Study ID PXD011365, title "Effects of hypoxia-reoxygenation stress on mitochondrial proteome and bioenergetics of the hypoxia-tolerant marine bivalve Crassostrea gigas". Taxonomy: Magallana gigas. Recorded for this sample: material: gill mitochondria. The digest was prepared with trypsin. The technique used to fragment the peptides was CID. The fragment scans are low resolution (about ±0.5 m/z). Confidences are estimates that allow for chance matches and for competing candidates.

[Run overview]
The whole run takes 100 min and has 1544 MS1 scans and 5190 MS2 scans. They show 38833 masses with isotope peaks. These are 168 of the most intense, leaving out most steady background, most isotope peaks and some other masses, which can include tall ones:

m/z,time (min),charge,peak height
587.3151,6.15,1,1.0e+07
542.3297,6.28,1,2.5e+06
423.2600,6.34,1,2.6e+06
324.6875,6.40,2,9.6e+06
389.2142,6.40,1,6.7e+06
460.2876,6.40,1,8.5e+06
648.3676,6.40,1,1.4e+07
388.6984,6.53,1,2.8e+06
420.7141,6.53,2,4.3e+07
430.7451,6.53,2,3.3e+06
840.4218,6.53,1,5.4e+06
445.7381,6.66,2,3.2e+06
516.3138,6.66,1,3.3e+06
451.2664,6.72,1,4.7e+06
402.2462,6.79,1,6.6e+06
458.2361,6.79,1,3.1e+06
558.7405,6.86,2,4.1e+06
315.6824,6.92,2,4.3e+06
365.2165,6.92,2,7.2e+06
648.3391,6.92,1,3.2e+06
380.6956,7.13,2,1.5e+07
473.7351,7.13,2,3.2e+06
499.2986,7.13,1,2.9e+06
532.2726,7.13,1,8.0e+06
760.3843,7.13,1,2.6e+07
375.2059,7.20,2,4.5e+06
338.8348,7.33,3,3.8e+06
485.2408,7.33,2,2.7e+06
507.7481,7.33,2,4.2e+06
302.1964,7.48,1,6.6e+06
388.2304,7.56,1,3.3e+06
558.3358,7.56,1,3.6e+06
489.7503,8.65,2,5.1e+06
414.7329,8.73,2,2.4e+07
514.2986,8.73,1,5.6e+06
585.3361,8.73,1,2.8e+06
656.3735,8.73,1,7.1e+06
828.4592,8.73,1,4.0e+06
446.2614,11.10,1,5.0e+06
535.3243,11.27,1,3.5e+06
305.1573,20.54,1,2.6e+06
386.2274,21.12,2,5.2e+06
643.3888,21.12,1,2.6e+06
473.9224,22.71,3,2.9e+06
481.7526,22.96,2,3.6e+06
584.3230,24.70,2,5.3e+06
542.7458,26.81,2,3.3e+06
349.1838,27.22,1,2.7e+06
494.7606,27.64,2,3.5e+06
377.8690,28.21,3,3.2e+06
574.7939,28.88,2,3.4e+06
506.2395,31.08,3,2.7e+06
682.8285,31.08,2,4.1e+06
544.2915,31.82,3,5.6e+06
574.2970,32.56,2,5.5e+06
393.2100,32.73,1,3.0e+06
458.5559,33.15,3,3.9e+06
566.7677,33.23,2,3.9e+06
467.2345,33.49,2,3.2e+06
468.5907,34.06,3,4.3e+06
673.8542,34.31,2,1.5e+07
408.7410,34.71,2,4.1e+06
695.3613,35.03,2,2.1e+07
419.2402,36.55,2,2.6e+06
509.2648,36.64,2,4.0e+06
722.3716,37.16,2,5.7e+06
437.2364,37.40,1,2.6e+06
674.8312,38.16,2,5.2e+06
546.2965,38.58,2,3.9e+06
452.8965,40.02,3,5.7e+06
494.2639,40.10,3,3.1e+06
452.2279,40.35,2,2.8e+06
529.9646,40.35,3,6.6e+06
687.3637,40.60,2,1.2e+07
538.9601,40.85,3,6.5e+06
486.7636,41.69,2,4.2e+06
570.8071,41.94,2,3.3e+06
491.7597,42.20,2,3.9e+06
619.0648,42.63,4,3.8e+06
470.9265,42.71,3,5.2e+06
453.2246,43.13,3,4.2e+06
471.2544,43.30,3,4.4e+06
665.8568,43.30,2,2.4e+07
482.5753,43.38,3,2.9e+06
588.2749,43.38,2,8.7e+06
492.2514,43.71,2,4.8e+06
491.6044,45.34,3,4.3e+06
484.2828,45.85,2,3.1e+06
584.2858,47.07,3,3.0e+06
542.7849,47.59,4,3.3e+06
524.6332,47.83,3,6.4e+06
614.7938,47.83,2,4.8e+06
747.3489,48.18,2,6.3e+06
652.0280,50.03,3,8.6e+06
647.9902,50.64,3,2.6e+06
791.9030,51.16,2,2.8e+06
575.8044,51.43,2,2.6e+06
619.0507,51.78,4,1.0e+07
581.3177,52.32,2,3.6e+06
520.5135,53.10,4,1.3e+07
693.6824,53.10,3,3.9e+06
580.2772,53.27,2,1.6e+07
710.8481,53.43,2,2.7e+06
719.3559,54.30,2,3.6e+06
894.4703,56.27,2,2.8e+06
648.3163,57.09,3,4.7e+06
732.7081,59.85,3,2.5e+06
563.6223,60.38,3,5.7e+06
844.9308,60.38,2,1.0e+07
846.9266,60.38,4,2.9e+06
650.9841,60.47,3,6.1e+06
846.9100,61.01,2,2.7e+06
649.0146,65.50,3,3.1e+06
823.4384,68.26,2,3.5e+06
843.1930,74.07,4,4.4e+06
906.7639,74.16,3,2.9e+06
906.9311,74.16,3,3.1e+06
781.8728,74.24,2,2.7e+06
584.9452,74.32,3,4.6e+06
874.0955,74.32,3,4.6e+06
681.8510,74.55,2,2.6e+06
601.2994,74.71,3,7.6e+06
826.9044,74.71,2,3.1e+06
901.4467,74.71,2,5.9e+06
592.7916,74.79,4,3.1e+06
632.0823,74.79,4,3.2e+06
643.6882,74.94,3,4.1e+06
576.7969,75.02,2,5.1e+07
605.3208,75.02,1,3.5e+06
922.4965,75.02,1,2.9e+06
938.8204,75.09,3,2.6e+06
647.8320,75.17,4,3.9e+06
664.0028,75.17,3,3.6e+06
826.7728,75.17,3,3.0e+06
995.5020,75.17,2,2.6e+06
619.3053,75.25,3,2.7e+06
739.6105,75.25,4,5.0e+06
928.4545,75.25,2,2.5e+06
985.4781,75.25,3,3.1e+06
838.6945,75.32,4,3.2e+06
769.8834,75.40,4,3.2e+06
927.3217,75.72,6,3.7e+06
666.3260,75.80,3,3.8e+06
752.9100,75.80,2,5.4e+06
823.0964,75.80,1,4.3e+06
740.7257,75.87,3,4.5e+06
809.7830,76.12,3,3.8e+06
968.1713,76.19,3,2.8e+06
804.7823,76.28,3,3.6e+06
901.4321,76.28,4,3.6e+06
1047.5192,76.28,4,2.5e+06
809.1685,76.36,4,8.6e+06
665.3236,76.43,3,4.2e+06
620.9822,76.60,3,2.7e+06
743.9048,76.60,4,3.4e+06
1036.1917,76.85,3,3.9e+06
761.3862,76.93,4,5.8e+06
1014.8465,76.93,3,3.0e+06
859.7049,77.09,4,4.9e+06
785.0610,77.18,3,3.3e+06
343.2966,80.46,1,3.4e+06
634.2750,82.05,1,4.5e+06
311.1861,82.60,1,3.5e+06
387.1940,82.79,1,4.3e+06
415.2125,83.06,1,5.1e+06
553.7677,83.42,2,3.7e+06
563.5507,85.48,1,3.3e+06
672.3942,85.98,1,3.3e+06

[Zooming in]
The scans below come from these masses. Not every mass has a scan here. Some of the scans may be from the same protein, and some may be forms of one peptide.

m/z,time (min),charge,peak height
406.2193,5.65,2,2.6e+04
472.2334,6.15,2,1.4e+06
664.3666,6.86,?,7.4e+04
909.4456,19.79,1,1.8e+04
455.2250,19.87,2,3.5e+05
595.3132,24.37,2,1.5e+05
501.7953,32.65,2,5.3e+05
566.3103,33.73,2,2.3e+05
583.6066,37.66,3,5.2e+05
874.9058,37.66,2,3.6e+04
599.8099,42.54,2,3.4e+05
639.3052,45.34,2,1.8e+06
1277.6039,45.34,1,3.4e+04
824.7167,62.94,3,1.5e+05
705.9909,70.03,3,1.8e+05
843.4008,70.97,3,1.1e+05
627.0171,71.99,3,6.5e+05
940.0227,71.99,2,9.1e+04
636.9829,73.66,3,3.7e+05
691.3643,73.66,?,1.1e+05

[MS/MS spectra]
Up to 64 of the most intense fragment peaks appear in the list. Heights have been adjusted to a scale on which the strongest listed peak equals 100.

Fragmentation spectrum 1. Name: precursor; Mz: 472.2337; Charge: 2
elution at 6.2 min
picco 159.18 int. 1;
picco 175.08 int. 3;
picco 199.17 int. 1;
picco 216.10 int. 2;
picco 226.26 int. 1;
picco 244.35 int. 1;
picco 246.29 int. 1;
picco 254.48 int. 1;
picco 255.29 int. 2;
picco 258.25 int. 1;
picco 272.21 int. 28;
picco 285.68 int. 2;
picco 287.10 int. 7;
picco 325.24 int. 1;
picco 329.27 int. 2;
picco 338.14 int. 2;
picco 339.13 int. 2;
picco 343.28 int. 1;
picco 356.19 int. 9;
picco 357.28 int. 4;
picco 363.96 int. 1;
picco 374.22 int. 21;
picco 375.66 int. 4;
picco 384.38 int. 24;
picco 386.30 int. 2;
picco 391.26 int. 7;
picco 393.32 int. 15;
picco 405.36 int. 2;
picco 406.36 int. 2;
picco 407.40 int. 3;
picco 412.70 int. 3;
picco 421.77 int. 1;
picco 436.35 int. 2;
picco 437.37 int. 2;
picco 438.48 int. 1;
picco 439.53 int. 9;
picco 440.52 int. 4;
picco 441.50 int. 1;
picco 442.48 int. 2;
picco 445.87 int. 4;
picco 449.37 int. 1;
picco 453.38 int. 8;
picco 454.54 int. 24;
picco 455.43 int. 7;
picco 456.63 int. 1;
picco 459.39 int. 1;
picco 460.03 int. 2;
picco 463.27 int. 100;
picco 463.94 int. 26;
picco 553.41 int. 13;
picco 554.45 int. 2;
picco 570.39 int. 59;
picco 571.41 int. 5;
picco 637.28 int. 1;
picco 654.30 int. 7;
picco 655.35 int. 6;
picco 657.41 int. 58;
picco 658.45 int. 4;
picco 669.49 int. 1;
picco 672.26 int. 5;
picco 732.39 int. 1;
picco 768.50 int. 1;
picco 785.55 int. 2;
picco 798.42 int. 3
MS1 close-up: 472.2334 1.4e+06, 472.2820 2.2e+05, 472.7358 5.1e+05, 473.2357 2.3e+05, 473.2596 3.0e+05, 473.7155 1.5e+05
Peak assignments:
y1 +R 175.08
y2 +P 272.21
y3 +N 386.30
y5 +PS 570.39
y5^2 285.68
y6 +S 657.41
y7 +Q 785.55
y7^2 393.32
b3 +TGQ 287.10
b4 +S 374.22
b7 +PSN 672.26
y5-NH3 553.41
y7-H2O^2 384.38
b4-H2O 356.19
b5-H2O 453.38
b7-H2O 654.30
precursor-H2O^2 463.27
y5-NH3 M+1 554.45
y5 M+1 571.41
y6 M+1 658.45
ID: TGQSPSNPR
Confidence: confident, 99%
Source protein: NAD(P)H oxidase (H2O2-forming) (A0A8W8MSM9, Magallana gigas)

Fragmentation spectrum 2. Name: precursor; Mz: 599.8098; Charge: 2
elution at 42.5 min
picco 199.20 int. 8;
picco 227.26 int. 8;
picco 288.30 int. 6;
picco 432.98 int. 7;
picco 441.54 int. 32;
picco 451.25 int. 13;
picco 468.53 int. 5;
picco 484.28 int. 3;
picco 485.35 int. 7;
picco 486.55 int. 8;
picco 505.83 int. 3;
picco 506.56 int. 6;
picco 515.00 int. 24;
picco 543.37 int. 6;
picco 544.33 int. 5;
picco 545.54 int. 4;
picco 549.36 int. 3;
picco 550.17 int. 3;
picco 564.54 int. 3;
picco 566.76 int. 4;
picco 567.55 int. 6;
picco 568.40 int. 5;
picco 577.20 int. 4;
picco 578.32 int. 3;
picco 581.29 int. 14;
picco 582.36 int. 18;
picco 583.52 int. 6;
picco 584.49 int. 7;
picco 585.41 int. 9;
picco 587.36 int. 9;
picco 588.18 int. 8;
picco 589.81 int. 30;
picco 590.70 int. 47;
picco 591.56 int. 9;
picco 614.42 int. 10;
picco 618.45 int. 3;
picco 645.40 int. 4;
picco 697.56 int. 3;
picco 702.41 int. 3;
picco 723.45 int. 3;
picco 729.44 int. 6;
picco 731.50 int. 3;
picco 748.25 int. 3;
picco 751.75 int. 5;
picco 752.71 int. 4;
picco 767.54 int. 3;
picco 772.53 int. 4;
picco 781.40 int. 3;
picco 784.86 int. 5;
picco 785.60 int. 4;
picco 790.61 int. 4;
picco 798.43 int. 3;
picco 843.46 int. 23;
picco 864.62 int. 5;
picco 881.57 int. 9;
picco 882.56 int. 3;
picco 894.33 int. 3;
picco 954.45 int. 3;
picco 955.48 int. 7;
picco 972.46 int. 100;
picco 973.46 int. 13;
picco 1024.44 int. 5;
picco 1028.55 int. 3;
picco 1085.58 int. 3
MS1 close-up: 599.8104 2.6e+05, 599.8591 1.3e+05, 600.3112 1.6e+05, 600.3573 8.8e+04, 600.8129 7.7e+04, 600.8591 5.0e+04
Peak assignments:
y2 +IR 288.30
y3 +Y 451.25
y4 +Y 614.42
y5 +D 729.44
y6 +N 843.46
y7 +E 972.46
y8 +I 1085.58
y8^2 543.37
b2 +II 227.26
b5 +END 585.41
y7-H2O 954.45
y7-NH3 955.48
a2 199.20
precursor-H2O^2 590.70
y7 M+1 973.46
ID: IIENDYYIR
Confidence: confident, 99%
Source protein: Metabotropic glutamate receptor 3 (CGI_10001665, K1RWX7, Magallana gigas)

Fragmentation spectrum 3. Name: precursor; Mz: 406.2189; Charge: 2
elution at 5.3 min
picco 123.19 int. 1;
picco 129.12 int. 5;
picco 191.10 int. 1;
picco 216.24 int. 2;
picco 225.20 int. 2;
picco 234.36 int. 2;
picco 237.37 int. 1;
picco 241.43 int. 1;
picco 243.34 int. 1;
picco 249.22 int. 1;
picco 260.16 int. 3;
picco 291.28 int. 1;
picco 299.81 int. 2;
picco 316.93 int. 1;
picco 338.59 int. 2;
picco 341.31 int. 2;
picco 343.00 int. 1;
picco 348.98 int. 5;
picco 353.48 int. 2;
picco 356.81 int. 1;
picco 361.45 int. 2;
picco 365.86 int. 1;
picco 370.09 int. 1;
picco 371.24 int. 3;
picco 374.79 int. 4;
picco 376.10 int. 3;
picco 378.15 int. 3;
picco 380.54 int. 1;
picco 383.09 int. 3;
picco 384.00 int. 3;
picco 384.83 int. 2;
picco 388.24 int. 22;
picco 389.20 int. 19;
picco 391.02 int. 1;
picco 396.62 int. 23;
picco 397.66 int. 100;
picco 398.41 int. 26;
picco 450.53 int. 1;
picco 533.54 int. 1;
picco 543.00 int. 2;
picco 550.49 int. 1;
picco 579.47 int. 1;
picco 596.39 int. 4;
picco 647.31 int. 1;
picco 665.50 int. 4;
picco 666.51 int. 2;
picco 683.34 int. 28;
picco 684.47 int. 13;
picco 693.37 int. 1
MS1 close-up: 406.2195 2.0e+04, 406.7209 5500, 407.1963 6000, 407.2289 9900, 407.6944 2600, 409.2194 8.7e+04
Peak assignments:
y5 596.39
y6 +S 683.34
y1-H2O 129.12
precursor-H2O^2 397.66
y6 M+1 684.47
ID: KSQFSSK
Confidence: tentative, 50%
Source protein: NAD(P)H oxidase (H2O2-forming) (A0A8W8MSM9, Magallana gigas), if the peptide is right

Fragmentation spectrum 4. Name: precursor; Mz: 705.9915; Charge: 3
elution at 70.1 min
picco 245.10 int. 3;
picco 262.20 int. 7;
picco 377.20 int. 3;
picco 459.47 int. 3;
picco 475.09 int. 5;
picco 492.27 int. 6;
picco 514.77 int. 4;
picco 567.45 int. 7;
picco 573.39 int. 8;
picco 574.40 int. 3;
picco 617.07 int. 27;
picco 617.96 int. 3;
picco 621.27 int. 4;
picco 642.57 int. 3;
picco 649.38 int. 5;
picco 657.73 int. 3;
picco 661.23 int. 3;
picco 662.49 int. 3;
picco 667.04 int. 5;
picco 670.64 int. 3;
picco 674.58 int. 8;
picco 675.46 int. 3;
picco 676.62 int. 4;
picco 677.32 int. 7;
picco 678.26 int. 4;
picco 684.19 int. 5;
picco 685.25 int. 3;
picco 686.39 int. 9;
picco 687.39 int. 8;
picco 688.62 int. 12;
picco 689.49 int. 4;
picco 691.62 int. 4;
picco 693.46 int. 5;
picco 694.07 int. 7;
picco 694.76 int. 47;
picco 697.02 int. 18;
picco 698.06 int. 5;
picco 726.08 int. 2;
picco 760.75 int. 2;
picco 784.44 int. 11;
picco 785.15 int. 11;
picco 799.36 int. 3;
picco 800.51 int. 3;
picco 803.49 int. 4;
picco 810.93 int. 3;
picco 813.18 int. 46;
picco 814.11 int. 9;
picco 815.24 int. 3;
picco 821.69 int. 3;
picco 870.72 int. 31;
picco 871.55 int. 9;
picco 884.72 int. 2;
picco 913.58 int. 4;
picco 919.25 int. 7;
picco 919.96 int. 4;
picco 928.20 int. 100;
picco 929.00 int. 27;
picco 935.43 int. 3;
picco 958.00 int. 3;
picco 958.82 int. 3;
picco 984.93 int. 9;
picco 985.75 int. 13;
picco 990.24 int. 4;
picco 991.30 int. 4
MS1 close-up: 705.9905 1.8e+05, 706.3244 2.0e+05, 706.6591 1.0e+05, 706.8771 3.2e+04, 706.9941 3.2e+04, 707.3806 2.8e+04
Peak assignments:
y3 +FHR 459.47
y4 +N 573.39
y5 +L 686.39
y7 +NI 913.58
y9^2 +GY 567.45
y10^2 +V 617.07
y11^2 +D 674.58
y13^2 +YG 784.44
y14^2 +G 813.18
y15^2 +D 870.72
y16^2 +D 928.20
y17^2 +N 984.93
b2 +FN 262.20
b3 +D 377.20
y4 M+1 574.40
ID: FNDDGYGDVGYNILNFHR
Confidence: confident, 99%
Source protein: Metabotropic glutamate receptor 3 (CGI_10001665, K1RWX7, Magallana gigas)

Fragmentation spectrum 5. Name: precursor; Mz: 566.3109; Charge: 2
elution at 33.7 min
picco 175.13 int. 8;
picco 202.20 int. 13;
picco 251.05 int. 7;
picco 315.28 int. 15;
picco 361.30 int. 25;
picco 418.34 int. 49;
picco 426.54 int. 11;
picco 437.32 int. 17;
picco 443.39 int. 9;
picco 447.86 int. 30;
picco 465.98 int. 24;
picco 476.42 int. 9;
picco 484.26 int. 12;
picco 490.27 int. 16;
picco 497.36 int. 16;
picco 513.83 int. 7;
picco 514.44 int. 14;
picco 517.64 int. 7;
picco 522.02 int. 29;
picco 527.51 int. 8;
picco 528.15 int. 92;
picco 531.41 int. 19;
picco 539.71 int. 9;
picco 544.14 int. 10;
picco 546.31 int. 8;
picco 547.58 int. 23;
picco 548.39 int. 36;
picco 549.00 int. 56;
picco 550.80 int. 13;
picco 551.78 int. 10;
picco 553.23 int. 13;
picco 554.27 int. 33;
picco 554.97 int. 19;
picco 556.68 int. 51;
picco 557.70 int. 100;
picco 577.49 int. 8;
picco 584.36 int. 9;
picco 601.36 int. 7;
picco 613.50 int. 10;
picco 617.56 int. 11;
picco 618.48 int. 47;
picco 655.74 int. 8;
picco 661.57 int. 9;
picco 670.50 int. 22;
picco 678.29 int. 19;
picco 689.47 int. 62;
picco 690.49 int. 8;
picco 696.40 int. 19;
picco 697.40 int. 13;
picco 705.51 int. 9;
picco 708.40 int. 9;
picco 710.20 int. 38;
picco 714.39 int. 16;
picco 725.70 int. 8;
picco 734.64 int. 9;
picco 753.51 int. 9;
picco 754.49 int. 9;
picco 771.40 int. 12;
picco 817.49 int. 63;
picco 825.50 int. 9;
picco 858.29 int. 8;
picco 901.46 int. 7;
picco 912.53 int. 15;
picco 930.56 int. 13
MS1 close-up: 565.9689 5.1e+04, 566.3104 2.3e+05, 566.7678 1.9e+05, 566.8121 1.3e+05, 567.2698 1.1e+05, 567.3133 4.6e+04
Peak assignments:
y1 +R 175.13
y3 +SV 361.30
y4 +G 418.34
y5 +L 531.41
y6 +S 618.48
y7 +A 689.47
y8 +Q 817.49
y9 +I 930.56
y9^2 465.98
b2 +SN 202.20
b3 +I 315.28
b4 +Q 443.39
b7 +ASL 714.39
b8 +G 771.40
y10-H2O^2 513.83
b5-NH3 497.36
b6-NH3 584.36
b7-H2O 696.40
b8-H2O 753.51
b8-NH3 754.49
precursor-H2O^2 557.70
y7 M+1 690.49
ID: SNIQASLGSVR
Confidence: confident, 99%
Source protein: NAD(P)H oxidase (H2O2-forming) (A0A8W8MSM9, Magallana gigas)

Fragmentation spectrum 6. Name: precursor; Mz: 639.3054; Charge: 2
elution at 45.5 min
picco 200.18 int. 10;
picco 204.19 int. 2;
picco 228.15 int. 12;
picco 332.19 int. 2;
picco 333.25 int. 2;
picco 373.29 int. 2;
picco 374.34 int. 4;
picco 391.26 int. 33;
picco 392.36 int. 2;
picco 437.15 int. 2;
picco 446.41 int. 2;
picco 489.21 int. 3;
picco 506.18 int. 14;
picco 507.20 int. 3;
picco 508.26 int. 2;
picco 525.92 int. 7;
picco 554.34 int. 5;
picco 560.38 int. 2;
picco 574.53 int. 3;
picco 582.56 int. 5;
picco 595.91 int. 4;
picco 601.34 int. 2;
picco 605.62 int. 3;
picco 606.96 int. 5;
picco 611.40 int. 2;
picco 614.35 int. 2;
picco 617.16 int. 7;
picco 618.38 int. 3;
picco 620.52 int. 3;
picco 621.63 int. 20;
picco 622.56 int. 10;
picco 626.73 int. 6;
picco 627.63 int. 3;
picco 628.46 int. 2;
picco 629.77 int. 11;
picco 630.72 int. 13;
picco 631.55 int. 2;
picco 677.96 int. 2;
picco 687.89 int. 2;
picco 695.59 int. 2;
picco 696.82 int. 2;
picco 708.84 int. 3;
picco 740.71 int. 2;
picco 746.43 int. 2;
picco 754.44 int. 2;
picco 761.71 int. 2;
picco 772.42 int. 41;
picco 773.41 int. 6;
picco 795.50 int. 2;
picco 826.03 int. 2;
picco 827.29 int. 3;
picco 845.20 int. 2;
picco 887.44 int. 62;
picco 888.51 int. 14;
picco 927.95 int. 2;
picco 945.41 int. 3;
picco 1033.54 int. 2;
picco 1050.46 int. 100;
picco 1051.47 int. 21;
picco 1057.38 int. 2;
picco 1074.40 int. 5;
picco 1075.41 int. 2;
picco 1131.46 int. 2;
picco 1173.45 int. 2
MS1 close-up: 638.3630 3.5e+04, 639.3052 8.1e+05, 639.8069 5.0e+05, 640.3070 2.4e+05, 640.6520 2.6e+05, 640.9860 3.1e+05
Peak assignments:
y2 +GK 204.19
y7 772.42
y8 +D 887.44
y9 +Y 1050.46
y9^2 525.92
b2 +NL 228.15
b3 +Y 391.26
b4 +D 506.18
b8 945.41
b9 +E 1074.40
b10 +G 1131.46
b3-H2O 373.29
b4-NH3 489.21
b9-NH3 1057.38
a2 200.18
b3 M+1 392.36
b4 M+1 507.20
y7 M+1 773.41
y8 M+1 888.51
y9 M+1 1051.47
b9 M+1 1075.41
ID: NLYDPDNLEGK
Confidence: confident, 99%
Source protein: NAD(P)H oxidase (H2O2-forming) (A0A8W8MSM9, Magallana gigas)

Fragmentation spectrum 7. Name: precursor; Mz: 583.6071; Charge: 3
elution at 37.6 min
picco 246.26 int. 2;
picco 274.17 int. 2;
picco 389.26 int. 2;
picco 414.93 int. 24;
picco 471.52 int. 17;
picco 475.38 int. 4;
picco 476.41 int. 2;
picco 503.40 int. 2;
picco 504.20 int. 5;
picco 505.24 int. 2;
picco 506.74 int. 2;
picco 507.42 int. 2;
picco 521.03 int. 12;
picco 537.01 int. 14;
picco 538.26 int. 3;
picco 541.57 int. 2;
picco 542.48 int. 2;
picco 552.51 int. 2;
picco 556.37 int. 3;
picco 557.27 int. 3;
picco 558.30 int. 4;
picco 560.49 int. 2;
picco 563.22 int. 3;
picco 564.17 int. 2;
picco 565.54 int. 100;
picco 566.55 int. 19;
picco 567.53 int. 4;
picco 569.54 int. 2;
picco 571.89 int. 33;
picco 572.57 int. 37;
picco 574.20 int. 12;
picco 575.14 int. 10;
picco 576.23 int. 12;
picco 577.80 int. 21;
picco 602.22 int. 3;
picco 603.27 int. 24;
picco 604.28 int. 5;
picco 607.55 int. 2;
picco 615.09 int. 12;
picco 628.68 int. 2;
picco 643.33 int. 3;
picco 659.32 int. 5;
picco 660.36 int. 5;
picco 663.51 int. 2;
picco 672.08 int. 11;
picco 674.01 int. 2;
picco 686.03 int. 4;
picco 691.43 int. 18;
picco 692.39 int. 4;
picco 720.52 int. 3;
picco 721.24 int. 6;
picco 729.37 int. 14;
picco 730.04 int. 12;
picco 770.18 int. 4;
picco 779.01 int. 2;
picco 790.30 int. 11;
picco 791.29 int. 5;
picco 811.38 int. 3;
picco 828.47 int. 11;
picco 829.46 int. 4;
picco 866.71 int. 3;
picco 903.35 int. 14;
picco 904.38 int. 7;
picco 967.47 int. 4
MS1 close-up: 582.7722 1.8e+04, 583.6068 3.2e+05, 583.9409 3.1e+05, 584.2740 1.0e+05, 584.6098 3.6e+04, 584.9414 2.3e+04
Peak assignments:
y4 475.38
y5 +T 576.23
y6 +D 691.43
y7 +H 828.47
y7^2 414.93
y8^2 +L 471.52
y9^2 +M 537.01
y10^2 +G 565.54
y11^2 +V 615.09
y12^2 +N 672.08
y5-H2O 558.30
b4-NH3 504.20
b5-H2O 602.22
b5-NH3 603.27
b6-H2O 659.32
b7-H2O 790.30
b8-H2O 903.35
b4 or b9-H2O^2 521.03
y13^2 or b13-H2O^2 729.37
precursor-H2O^3 577.80
b4-NH3 M+1 505.24
b5-NH3 M+1 604.28
y6 M+1 692.39
b7-H2O M+1 791.29
y7 M+1 829.46
b8-H2O M+1 904.38
ID: QYDNVGMLHDTNSVR
Confidence: confident, 99%
Source protein: Metabotropic glutamate receptor 3 (CGI_10001665, K1RWX7, Magallana gigas)

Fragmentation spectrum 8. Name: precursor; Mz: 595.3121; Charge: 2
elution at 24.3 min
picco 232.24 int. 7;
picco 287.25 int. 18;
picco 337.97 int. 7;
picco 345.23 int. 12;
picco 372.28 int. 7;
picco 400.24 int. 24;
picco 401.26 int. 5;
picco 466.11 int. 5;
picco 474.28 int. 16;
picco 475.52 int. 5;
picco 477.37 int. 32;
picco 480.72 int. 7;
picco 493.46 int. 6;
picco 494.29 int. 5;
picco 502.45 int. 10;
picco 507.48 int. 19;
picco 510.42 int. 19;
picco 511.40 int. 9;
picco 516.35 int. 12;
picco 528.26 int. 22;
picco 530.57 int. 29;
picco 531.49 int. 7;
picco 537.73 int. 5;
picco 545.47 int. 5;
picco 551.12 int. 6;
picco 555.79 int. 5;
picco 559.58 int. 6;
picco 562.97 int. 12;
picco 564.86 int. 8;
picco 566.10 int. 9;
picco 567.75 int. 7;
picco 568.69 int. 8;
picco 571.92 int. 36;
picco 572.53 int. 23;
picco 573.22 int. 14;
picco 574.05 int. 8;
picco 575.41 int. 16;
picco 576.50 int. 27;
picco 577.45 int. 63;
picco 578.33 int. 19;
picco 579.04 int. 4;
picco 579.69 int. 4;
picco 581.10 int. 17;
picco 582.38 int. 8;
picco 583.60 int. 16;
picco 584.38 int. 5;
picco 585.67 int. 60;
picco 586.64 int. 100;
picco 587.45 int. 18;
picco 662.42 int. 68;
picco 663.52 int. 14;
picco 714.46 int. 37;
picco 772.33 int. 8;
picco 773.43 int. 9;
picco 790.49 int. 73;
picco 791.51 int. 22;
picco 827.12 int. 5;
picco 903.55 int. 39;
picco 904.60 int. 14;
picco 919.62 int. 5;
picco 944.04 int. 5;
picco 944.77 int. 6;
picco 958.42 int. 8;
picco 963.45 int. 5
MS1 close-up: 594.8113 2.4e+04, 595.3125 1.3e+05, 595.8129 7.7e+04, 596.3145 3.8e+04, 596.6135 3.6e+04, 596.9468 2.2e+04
Peak assignments:
y2 +GR 232.24
y3 +L 345.23
y4 +E 474.28
y5 +T 575.41
y6 +S 662.42
y7 +Q 790.49
y8 +I 903.55
y9^2 +Q 516.35
b3 +TGQ 287.25
b4 +I 400.24
b5 +Q 528.26
b9 958.42
y7-NH3 773.43
b5-H2O 510.42
a4 372.28
precursor-H2O^2 586.64
b4 M+1 401.26
y6 M+1 663.52
y7 M+1 791.51
y8 M+1 904.60
ID: TGQIQSTELGR
Confidence: confident, 99%
Source protein: U5 small nuclear ribonucleoprotein 200 kDa helicase (A0A8W8IK56, Magallana gigas)

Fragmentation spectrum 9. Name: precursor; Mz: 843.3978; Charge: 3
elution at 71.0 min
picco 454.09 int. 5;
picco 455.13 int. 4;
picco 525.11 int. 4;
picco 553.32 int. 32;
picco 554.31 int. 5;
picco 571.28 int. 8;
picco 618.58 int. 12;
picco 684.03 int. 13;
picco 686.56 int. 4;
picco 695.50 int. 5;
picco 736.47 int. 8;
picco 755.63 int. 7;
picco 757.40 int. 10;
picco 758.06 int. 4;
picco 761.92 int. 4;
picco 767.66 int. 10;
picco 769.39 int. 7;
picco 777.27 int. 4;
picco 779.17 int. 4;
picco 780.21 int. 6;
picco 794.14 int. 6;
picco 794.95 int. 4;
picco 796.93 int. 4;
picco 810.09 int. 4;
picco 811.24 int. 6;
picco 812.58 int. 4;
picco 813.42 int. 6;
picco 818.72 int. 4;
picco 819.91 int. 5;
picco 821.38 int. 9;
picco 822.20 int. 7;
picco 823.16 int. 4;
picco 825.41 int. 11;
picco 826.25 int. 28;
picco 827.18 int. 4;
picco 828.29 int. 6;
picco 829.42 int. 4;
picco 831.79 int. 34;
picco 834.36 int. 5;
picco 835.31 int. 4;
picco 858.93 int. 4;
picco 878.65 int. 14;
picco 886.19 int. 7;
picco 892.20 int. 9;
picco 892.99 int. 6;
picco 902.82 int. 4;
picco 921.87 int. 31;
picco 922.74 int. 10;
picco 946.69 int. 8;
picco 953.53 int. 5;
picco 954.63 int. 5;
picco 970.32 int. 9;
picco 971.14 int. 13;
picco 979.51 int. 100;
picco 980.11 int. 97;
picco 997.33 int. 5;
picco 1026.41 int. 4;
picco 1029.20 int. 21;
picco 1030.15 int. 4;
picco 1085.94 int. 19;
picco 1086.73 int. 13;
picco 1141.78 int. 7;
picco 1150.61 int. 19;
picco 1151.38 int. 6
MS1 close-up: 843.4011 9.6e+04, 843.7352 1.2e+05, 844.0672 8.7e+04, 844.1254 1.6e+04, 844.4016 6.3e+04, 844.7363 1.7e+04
Peak assignments:
y6 769.39
y10^2 618.58
y11^2 +M 684.03
y12^2 +F 757.40
y13^2 +Q 821.38
y14^2 +N 878.65
y15^2 +S 921.87
y16^2 +D 979.51
y17^2 +V 1029.20
y18^2 +N 1085.94
y19^2 +E 1150.61
y19^3 767.66
b5 571.28
b5-H2O 553.32
ID: EVENVDSNQFMDTHIFVTQFK
Confidence: confident, 99%
Source protein: NAD(P)H oxidase (H2O2-forming) (A0A8W8MSM9, Magallana gigas)

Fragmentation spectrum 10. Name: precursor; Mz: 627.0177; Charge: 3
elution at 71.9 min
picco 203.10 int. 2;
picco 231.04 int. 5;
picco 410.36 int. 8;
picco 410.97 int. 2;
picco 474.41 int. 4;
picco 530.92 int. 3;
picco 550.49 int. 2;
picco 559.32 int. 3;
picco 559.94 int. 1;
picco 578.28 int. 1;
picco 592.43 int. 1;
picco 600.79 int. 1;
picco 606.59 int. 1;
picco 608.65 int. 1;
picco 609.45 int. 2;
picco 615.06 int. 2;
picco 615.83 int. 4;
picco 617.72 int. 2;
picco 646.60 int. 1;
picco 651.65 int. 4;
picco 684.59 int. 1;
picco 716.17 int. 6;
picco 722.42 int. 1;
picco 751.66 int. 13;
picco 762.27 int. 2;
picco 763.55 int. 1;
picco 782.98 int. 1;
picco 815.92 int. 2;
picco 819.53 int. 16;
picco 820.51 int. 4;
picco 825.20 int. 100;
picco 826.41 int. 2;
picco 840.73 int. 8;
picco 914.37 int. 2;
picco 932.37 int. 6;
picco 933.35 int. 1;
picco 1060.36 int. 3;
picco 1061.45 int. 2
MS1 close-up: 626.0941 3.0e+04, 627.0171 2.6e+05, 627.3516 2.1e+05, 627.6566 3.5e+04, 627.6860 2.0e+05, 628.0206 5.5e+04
Peak assignments:
y7 819.53
y8^2 +K 474.41
y10^2 +GL 559.32
y11^2 +L 615.83
y12^2 +A 651.65
y13^2 +E 716.17
y14^2 +A 751.66
y15^2 +F 825.20
b2 +TE 231.04
b7 762.27
b9 +GL 932.37
y7 M+1 820.51
b9 M+1 933.35
ID: TEFAEALGLKPTSIFVR
Confidence: confident, 99%
Source protein: NAD(P)H oxidase (H2O2-forming) (A0A8W8MSM9, Magallana gigas)

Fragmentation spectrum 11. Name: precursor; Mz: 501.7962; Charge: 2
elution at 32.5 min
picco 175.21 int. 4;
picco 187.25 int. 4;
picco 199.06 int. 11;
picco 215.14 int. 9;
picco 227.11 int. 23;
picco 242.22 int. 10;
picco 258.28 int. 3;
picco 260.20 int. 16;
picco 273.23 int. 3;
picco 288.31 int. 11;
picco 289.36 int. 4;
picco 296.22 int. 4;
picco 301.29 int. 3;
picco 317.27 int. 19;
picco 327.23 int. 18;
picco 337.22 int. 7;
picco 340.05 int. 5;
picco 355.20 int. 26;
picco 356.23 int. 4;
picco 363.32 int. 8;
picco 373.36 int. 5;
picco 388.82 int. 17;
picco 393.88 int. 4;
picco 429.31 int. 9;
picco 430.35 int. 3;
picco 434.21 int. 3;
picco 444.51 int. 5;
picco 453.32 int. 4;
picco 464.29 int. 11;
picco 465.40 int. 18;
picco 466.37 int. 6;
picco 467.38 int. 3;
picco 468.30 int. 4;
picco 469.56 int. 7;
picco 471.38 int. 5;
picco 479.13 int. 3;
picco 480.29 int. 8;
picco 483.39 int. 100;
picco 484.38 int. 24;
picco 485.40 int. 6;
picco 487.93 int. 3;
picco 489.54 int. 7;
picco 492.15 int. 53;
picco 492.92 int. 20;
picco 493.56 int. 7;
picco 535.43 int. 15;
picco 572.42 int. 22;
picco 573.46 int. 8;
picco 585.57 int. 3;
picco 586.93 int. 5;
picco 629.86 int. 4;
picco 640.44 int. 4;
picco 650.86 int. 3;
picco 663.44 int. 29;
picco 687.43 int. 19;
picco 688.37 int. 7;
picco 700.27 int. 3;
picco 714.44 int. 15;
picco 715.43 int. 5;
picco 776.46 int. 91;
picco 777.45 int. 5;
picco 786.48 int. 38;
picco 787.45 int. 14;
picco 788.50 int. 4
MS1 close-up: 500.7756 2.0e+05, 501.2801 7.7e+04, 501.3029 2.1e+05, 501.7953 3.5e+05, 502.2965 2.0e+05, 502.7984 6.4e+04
Peak assignments:
y3 +SEK 363.32
y4 +T 464.29
y5 +A 535.43
y6 +Q 663.44
y7 +L 776.46
y7^2 388.82
b2 +LL 227.11
b4 +LQ 468.30
b6 +AT 640.44
y2-H2O 258.28
a2 199.06
y7 M+1 777.45
ID: LLLQATSEK
Confidence: confident, 98%
Source protein: Metabotropic glutamate receptor 3 (CGI_10001665, K1RWX7, Magallana gigas)

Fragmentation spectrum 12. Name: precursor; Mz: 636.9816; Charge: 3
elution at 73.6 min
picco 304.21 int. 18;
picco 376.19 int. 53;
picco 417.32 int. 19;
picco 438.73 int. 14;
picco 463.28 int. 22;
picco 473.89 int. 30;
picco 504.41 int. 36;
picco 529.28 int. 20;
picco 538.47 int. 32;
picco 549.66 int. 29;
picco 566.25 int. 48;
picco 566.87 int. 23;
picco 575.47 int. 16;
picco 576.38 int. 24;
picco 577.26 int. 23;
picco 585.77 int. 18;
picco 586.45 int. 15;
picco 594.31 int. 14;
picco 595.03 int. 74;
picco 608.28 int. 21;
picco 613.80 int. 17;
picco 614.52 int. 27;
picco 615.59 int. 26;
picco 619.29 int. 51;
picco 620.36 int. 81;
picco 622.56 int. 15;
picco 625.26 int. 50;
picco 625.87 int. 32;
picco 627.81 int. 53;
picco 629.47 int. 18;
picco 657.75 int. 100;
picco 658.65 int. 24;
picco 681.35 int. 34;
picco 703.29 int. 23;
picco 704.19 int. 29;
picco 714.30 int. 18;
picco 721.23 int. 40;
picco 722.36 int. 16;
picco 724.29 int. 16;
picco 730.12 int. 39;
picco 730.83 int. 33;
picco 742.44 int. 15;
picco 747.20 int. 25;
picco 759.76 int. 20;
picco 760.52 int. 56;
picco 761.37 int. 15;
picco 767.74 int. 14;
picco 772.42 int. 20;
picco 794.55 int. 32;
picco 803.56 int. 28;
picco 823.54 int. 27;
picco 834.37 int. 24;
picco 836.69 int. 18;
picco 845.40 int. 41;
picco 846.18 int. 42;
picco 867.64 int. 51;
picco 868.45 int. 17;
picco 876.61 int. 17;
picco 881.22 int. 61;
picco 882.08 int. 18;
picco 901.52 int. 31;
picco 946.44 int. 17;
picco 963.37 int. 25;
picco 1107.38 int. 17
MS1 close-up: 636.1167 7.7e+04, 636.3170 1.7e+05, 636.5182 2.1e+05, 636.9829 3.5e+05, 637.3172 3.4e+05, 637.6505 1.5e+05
Peak assignments:
y2 +ER 304.21
y3 +L 417.32
y4 +S 504.41
y6 +QQ 760.52
y8^2 +SV 473.89
y9^2 +E 538.47
y10^2 +L 595.03
b5 608.28
b6 +L 721.23
b7 +L 834.37
b8 +E 963.37
b10^2 +SV 575.47
b13^2 +QQS 747.20
b14^2 +L 803.56
y5-H2O 614.52
y6-H2O 742.44
b14-H2O^2 794.55
b12^2 or b6-H2O 703.29
y8 or b8-NH3 946.44
b6 M+1 722.36
y6 M+1 761.37
ID: DSNQYLLESVQQSLER
Confidence: confident, 99%
Source protein: glutamate dehydrogenase [NAD(P)(+)] (CGI_10017227, K1QRQ2, Magallana gigas)

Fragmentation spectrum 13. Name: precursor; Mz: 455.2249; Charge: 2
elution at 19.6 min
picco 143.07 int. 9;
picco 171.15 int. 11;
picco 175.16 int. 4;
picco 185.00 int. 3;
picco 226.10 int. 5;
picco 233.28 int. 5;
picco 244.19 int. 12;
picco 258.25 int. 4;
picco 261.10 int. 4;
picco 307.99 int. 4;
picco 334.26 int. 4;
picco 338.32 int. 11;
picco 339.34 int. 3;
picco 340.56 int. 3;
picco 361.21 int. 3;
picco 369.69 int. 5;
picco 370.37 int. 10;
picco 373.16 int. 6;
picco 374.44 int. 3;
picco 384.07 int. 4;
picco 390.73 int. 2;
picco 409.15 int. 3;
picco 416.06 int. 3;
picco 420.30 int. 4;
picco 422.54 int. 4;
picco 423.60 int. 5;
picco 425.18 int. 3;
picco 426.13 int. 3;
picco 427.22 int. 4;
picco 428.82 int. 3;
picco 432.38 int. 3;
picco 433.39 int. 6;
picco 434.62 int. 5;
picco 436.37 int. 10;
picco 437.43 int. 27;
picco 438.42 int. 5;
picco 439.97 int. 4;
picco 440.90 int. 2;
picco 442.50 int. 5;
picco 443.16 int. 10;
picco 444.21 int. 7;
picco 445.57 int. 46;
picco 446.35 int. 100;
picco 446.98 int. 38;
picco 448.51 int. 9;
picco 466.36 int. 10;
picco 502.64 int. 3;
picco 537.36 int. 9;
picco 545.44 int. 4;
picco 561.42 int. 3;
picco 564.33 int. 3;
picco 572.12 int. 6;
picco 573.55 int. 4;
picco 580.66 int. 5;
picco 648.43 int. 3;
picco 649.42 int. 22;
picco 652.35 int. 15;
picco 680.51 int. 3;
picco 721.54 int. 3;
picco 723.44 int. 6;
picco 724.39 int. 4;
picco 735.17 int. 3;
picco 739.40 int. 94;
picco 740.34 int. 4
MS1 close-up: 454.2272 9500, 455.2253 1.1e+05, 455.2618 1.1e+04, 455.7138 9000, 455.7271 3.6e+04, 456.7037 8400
Peak assignments:
y1 +R 175.16
y2 +Y 338.32
y3 +Q 466.36
y4 +A 537.36
y5 +D 652.35
y6 +S 739.40
y6^2 370.37
b2 +GI 171.15
b3 +S 258.25
b4 +D 373.16
a2 143.07
precursor-H2O^2 446.35
y6 M+1 740.34
ID: GISDAQYR
Confidence: confident, 99%
Source protein: Metabotropic glutamate receptor 3 (CGI_10001665, K1RWX7, Magallana gigas)

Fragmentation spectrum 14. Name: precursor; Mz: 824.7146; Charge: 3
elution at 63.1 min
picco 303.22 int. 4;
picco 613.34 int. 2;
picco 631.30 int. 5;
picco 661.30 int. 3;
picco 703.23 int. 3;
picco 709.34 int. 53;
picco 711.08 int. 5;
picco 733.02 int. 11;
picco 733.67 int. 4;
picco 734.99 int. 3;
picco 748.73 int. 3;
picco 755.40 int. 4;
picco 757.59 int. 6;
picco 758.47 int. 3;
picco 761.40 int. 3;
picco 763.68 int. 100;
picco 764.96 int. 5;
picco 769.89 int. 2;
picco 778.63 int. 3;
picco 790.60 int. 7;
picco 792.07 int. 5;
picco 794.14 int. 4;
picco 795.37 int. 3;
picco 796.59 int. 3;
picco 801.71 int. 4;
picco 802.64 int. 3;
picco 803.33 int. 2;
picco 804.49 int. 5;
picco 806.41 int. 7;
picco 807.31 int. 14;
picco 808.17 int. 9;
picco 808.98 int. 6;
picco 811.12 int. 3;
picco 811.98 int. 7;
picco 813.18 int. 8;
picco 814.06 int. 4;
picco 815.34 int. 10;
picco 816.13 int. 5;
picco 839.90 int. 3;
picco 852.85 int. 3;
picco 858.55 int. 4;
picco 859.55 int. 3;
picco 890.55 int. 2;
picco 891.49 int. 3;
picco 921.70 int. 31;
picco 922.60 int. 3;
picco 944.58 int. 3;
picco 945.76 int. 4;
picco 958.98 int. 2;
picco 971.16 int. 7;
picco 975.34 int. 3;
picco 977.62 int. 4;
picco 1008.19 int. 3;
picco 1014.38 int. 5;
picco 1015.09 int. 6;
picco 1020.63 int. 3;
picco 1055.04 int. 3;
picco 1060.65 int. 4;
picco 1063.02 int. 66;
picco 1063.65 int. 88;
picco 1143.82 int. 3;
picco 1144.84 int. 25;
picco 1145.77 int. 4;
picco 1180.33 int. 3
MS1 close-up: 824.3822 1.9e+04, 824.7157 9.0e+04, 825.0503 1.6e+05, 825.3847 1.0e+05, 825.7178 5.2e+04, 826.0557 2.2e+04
Peak assignments:
y12^2 733.02
y14^2 +VD 839.90
y15^2 +Y 921.70
y16^2 +V 971.16
y18^2 +PS 1063.02
y18^3 709.34
y19^2 +Y 1144.84
y19^3 763.68
b6 631.30
b6-H2O 613.34
ID: LAYPSVYVDGPYGEGHQDWYR
Confidence: confident, 99%
Source protein: NAD(P)H oxidase (H2O2-forming) (A0A8W8MSM9, Magallana gigas)

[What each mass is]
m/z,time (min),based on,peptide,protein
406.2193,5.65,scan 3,KSQFSSK (uncertain),"NAD(P)H oxidase (H2O2-forming) (A0A8W8MSM9), if the peptide is right"
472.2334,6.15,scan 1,TGQSPSNPR,NAD(P)H oxidase (H2O2-forming) (A0A8W8MSM9)
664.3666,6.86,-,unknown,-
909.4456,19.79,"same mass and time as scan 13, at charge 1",GISDAQYR,Metabotropic glutamate receptor 3 (K1RWX7)
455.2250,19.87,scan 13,GISDAQYR,Metabotropic glutamate receptor 3 (K1RWX7)
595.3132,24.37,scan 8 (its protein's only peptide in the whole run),TGQIQSTELGR,U5 small nuclear ribonucleoprotein 200 kDa helicase (A0A8W8IK56) (rests on one peptide)
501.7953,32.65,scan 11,LLLQATSEK,Metabotropic glutamate receptor 3 (K1RWX7)
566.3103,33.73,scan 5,SNIQASLGSVR,NAD(P)H oxidase (H2O2-forming) (A0A8W8MSM9)
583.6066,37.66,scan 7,QYDNVGMLHDTNSVR,Metabotropic glutamate receptor 3 (K1RWX7)
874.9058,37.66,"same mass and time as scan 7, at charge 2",QYDNVGMLHDTNSVR,Metabotropic glutamate receptor 3 (K1RWX7)
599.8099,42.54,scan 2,IIENDYYIR,Metabotropic glutamate receptor 3 (K1RWX7)
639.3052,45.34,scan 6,NLYDPDNLEGK,NAD(P)H oxidase (H2O2-forming) (A0A8W8MSM9)
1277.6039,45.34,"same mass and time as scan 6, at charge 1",NLYDPDNLEGK,NAD(P)H oxidase (H2O2-forming) (A0A8W8MSM9)
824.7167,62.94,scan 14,LAYPSVYVDGPYGEGHQDWYR,NAD(P)H oxidase (H2O2-forming) (A0A8W8MSM9)
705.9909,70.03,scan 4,FNDDGYGDVGYNILNFHR,Metabotropic glutamate receptor 3 (K1RWX7)
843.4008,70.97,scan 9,EVENVDSNQFMDTHIFVTQFK,NAD(P)H oxidase (H2O2-forming) (A0A8W8MSM9)
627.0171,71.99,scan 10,TEFAEALGLKPTSIFVR,NAD(P)H oxidase (H2O2-forming) (A0A8W8MSM9)
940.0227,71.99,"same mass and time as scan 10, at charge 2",TEFAEALGLKPTSIFVR,NAD(P)H oxidase (H2O2-forming) (A0A8W8MSM9)
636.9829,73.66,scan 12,DSNQYLLESVQQSLER,glutamate dehydrogenase [NAD(P)(+)] (K1QRQ2)
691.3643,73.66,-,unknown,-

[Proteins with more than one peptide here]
- Scans 1, 5, 6, 9, 10 and 14: 6 peptides of NAD(P)H oxidase (H2O2-forming) (A0A8W8MSM9, Magallana gigas). These scans cover residues 84-94, 161-169, 908-924, 1423-1454 and 1514-1534 of its 1627 residues. Scan 3 may belong here too.
- Scans 2, 4, 7, 11 and 13: 5 peptides of Metabotropic glutamate receptor 3 (CGI_10001665, K1RWX7, Magallana gigas). These scans cover residues 1757-1765, 2244-2252, 2402-2409, 2424-2441 and 2816-2830 of its 2847 residues.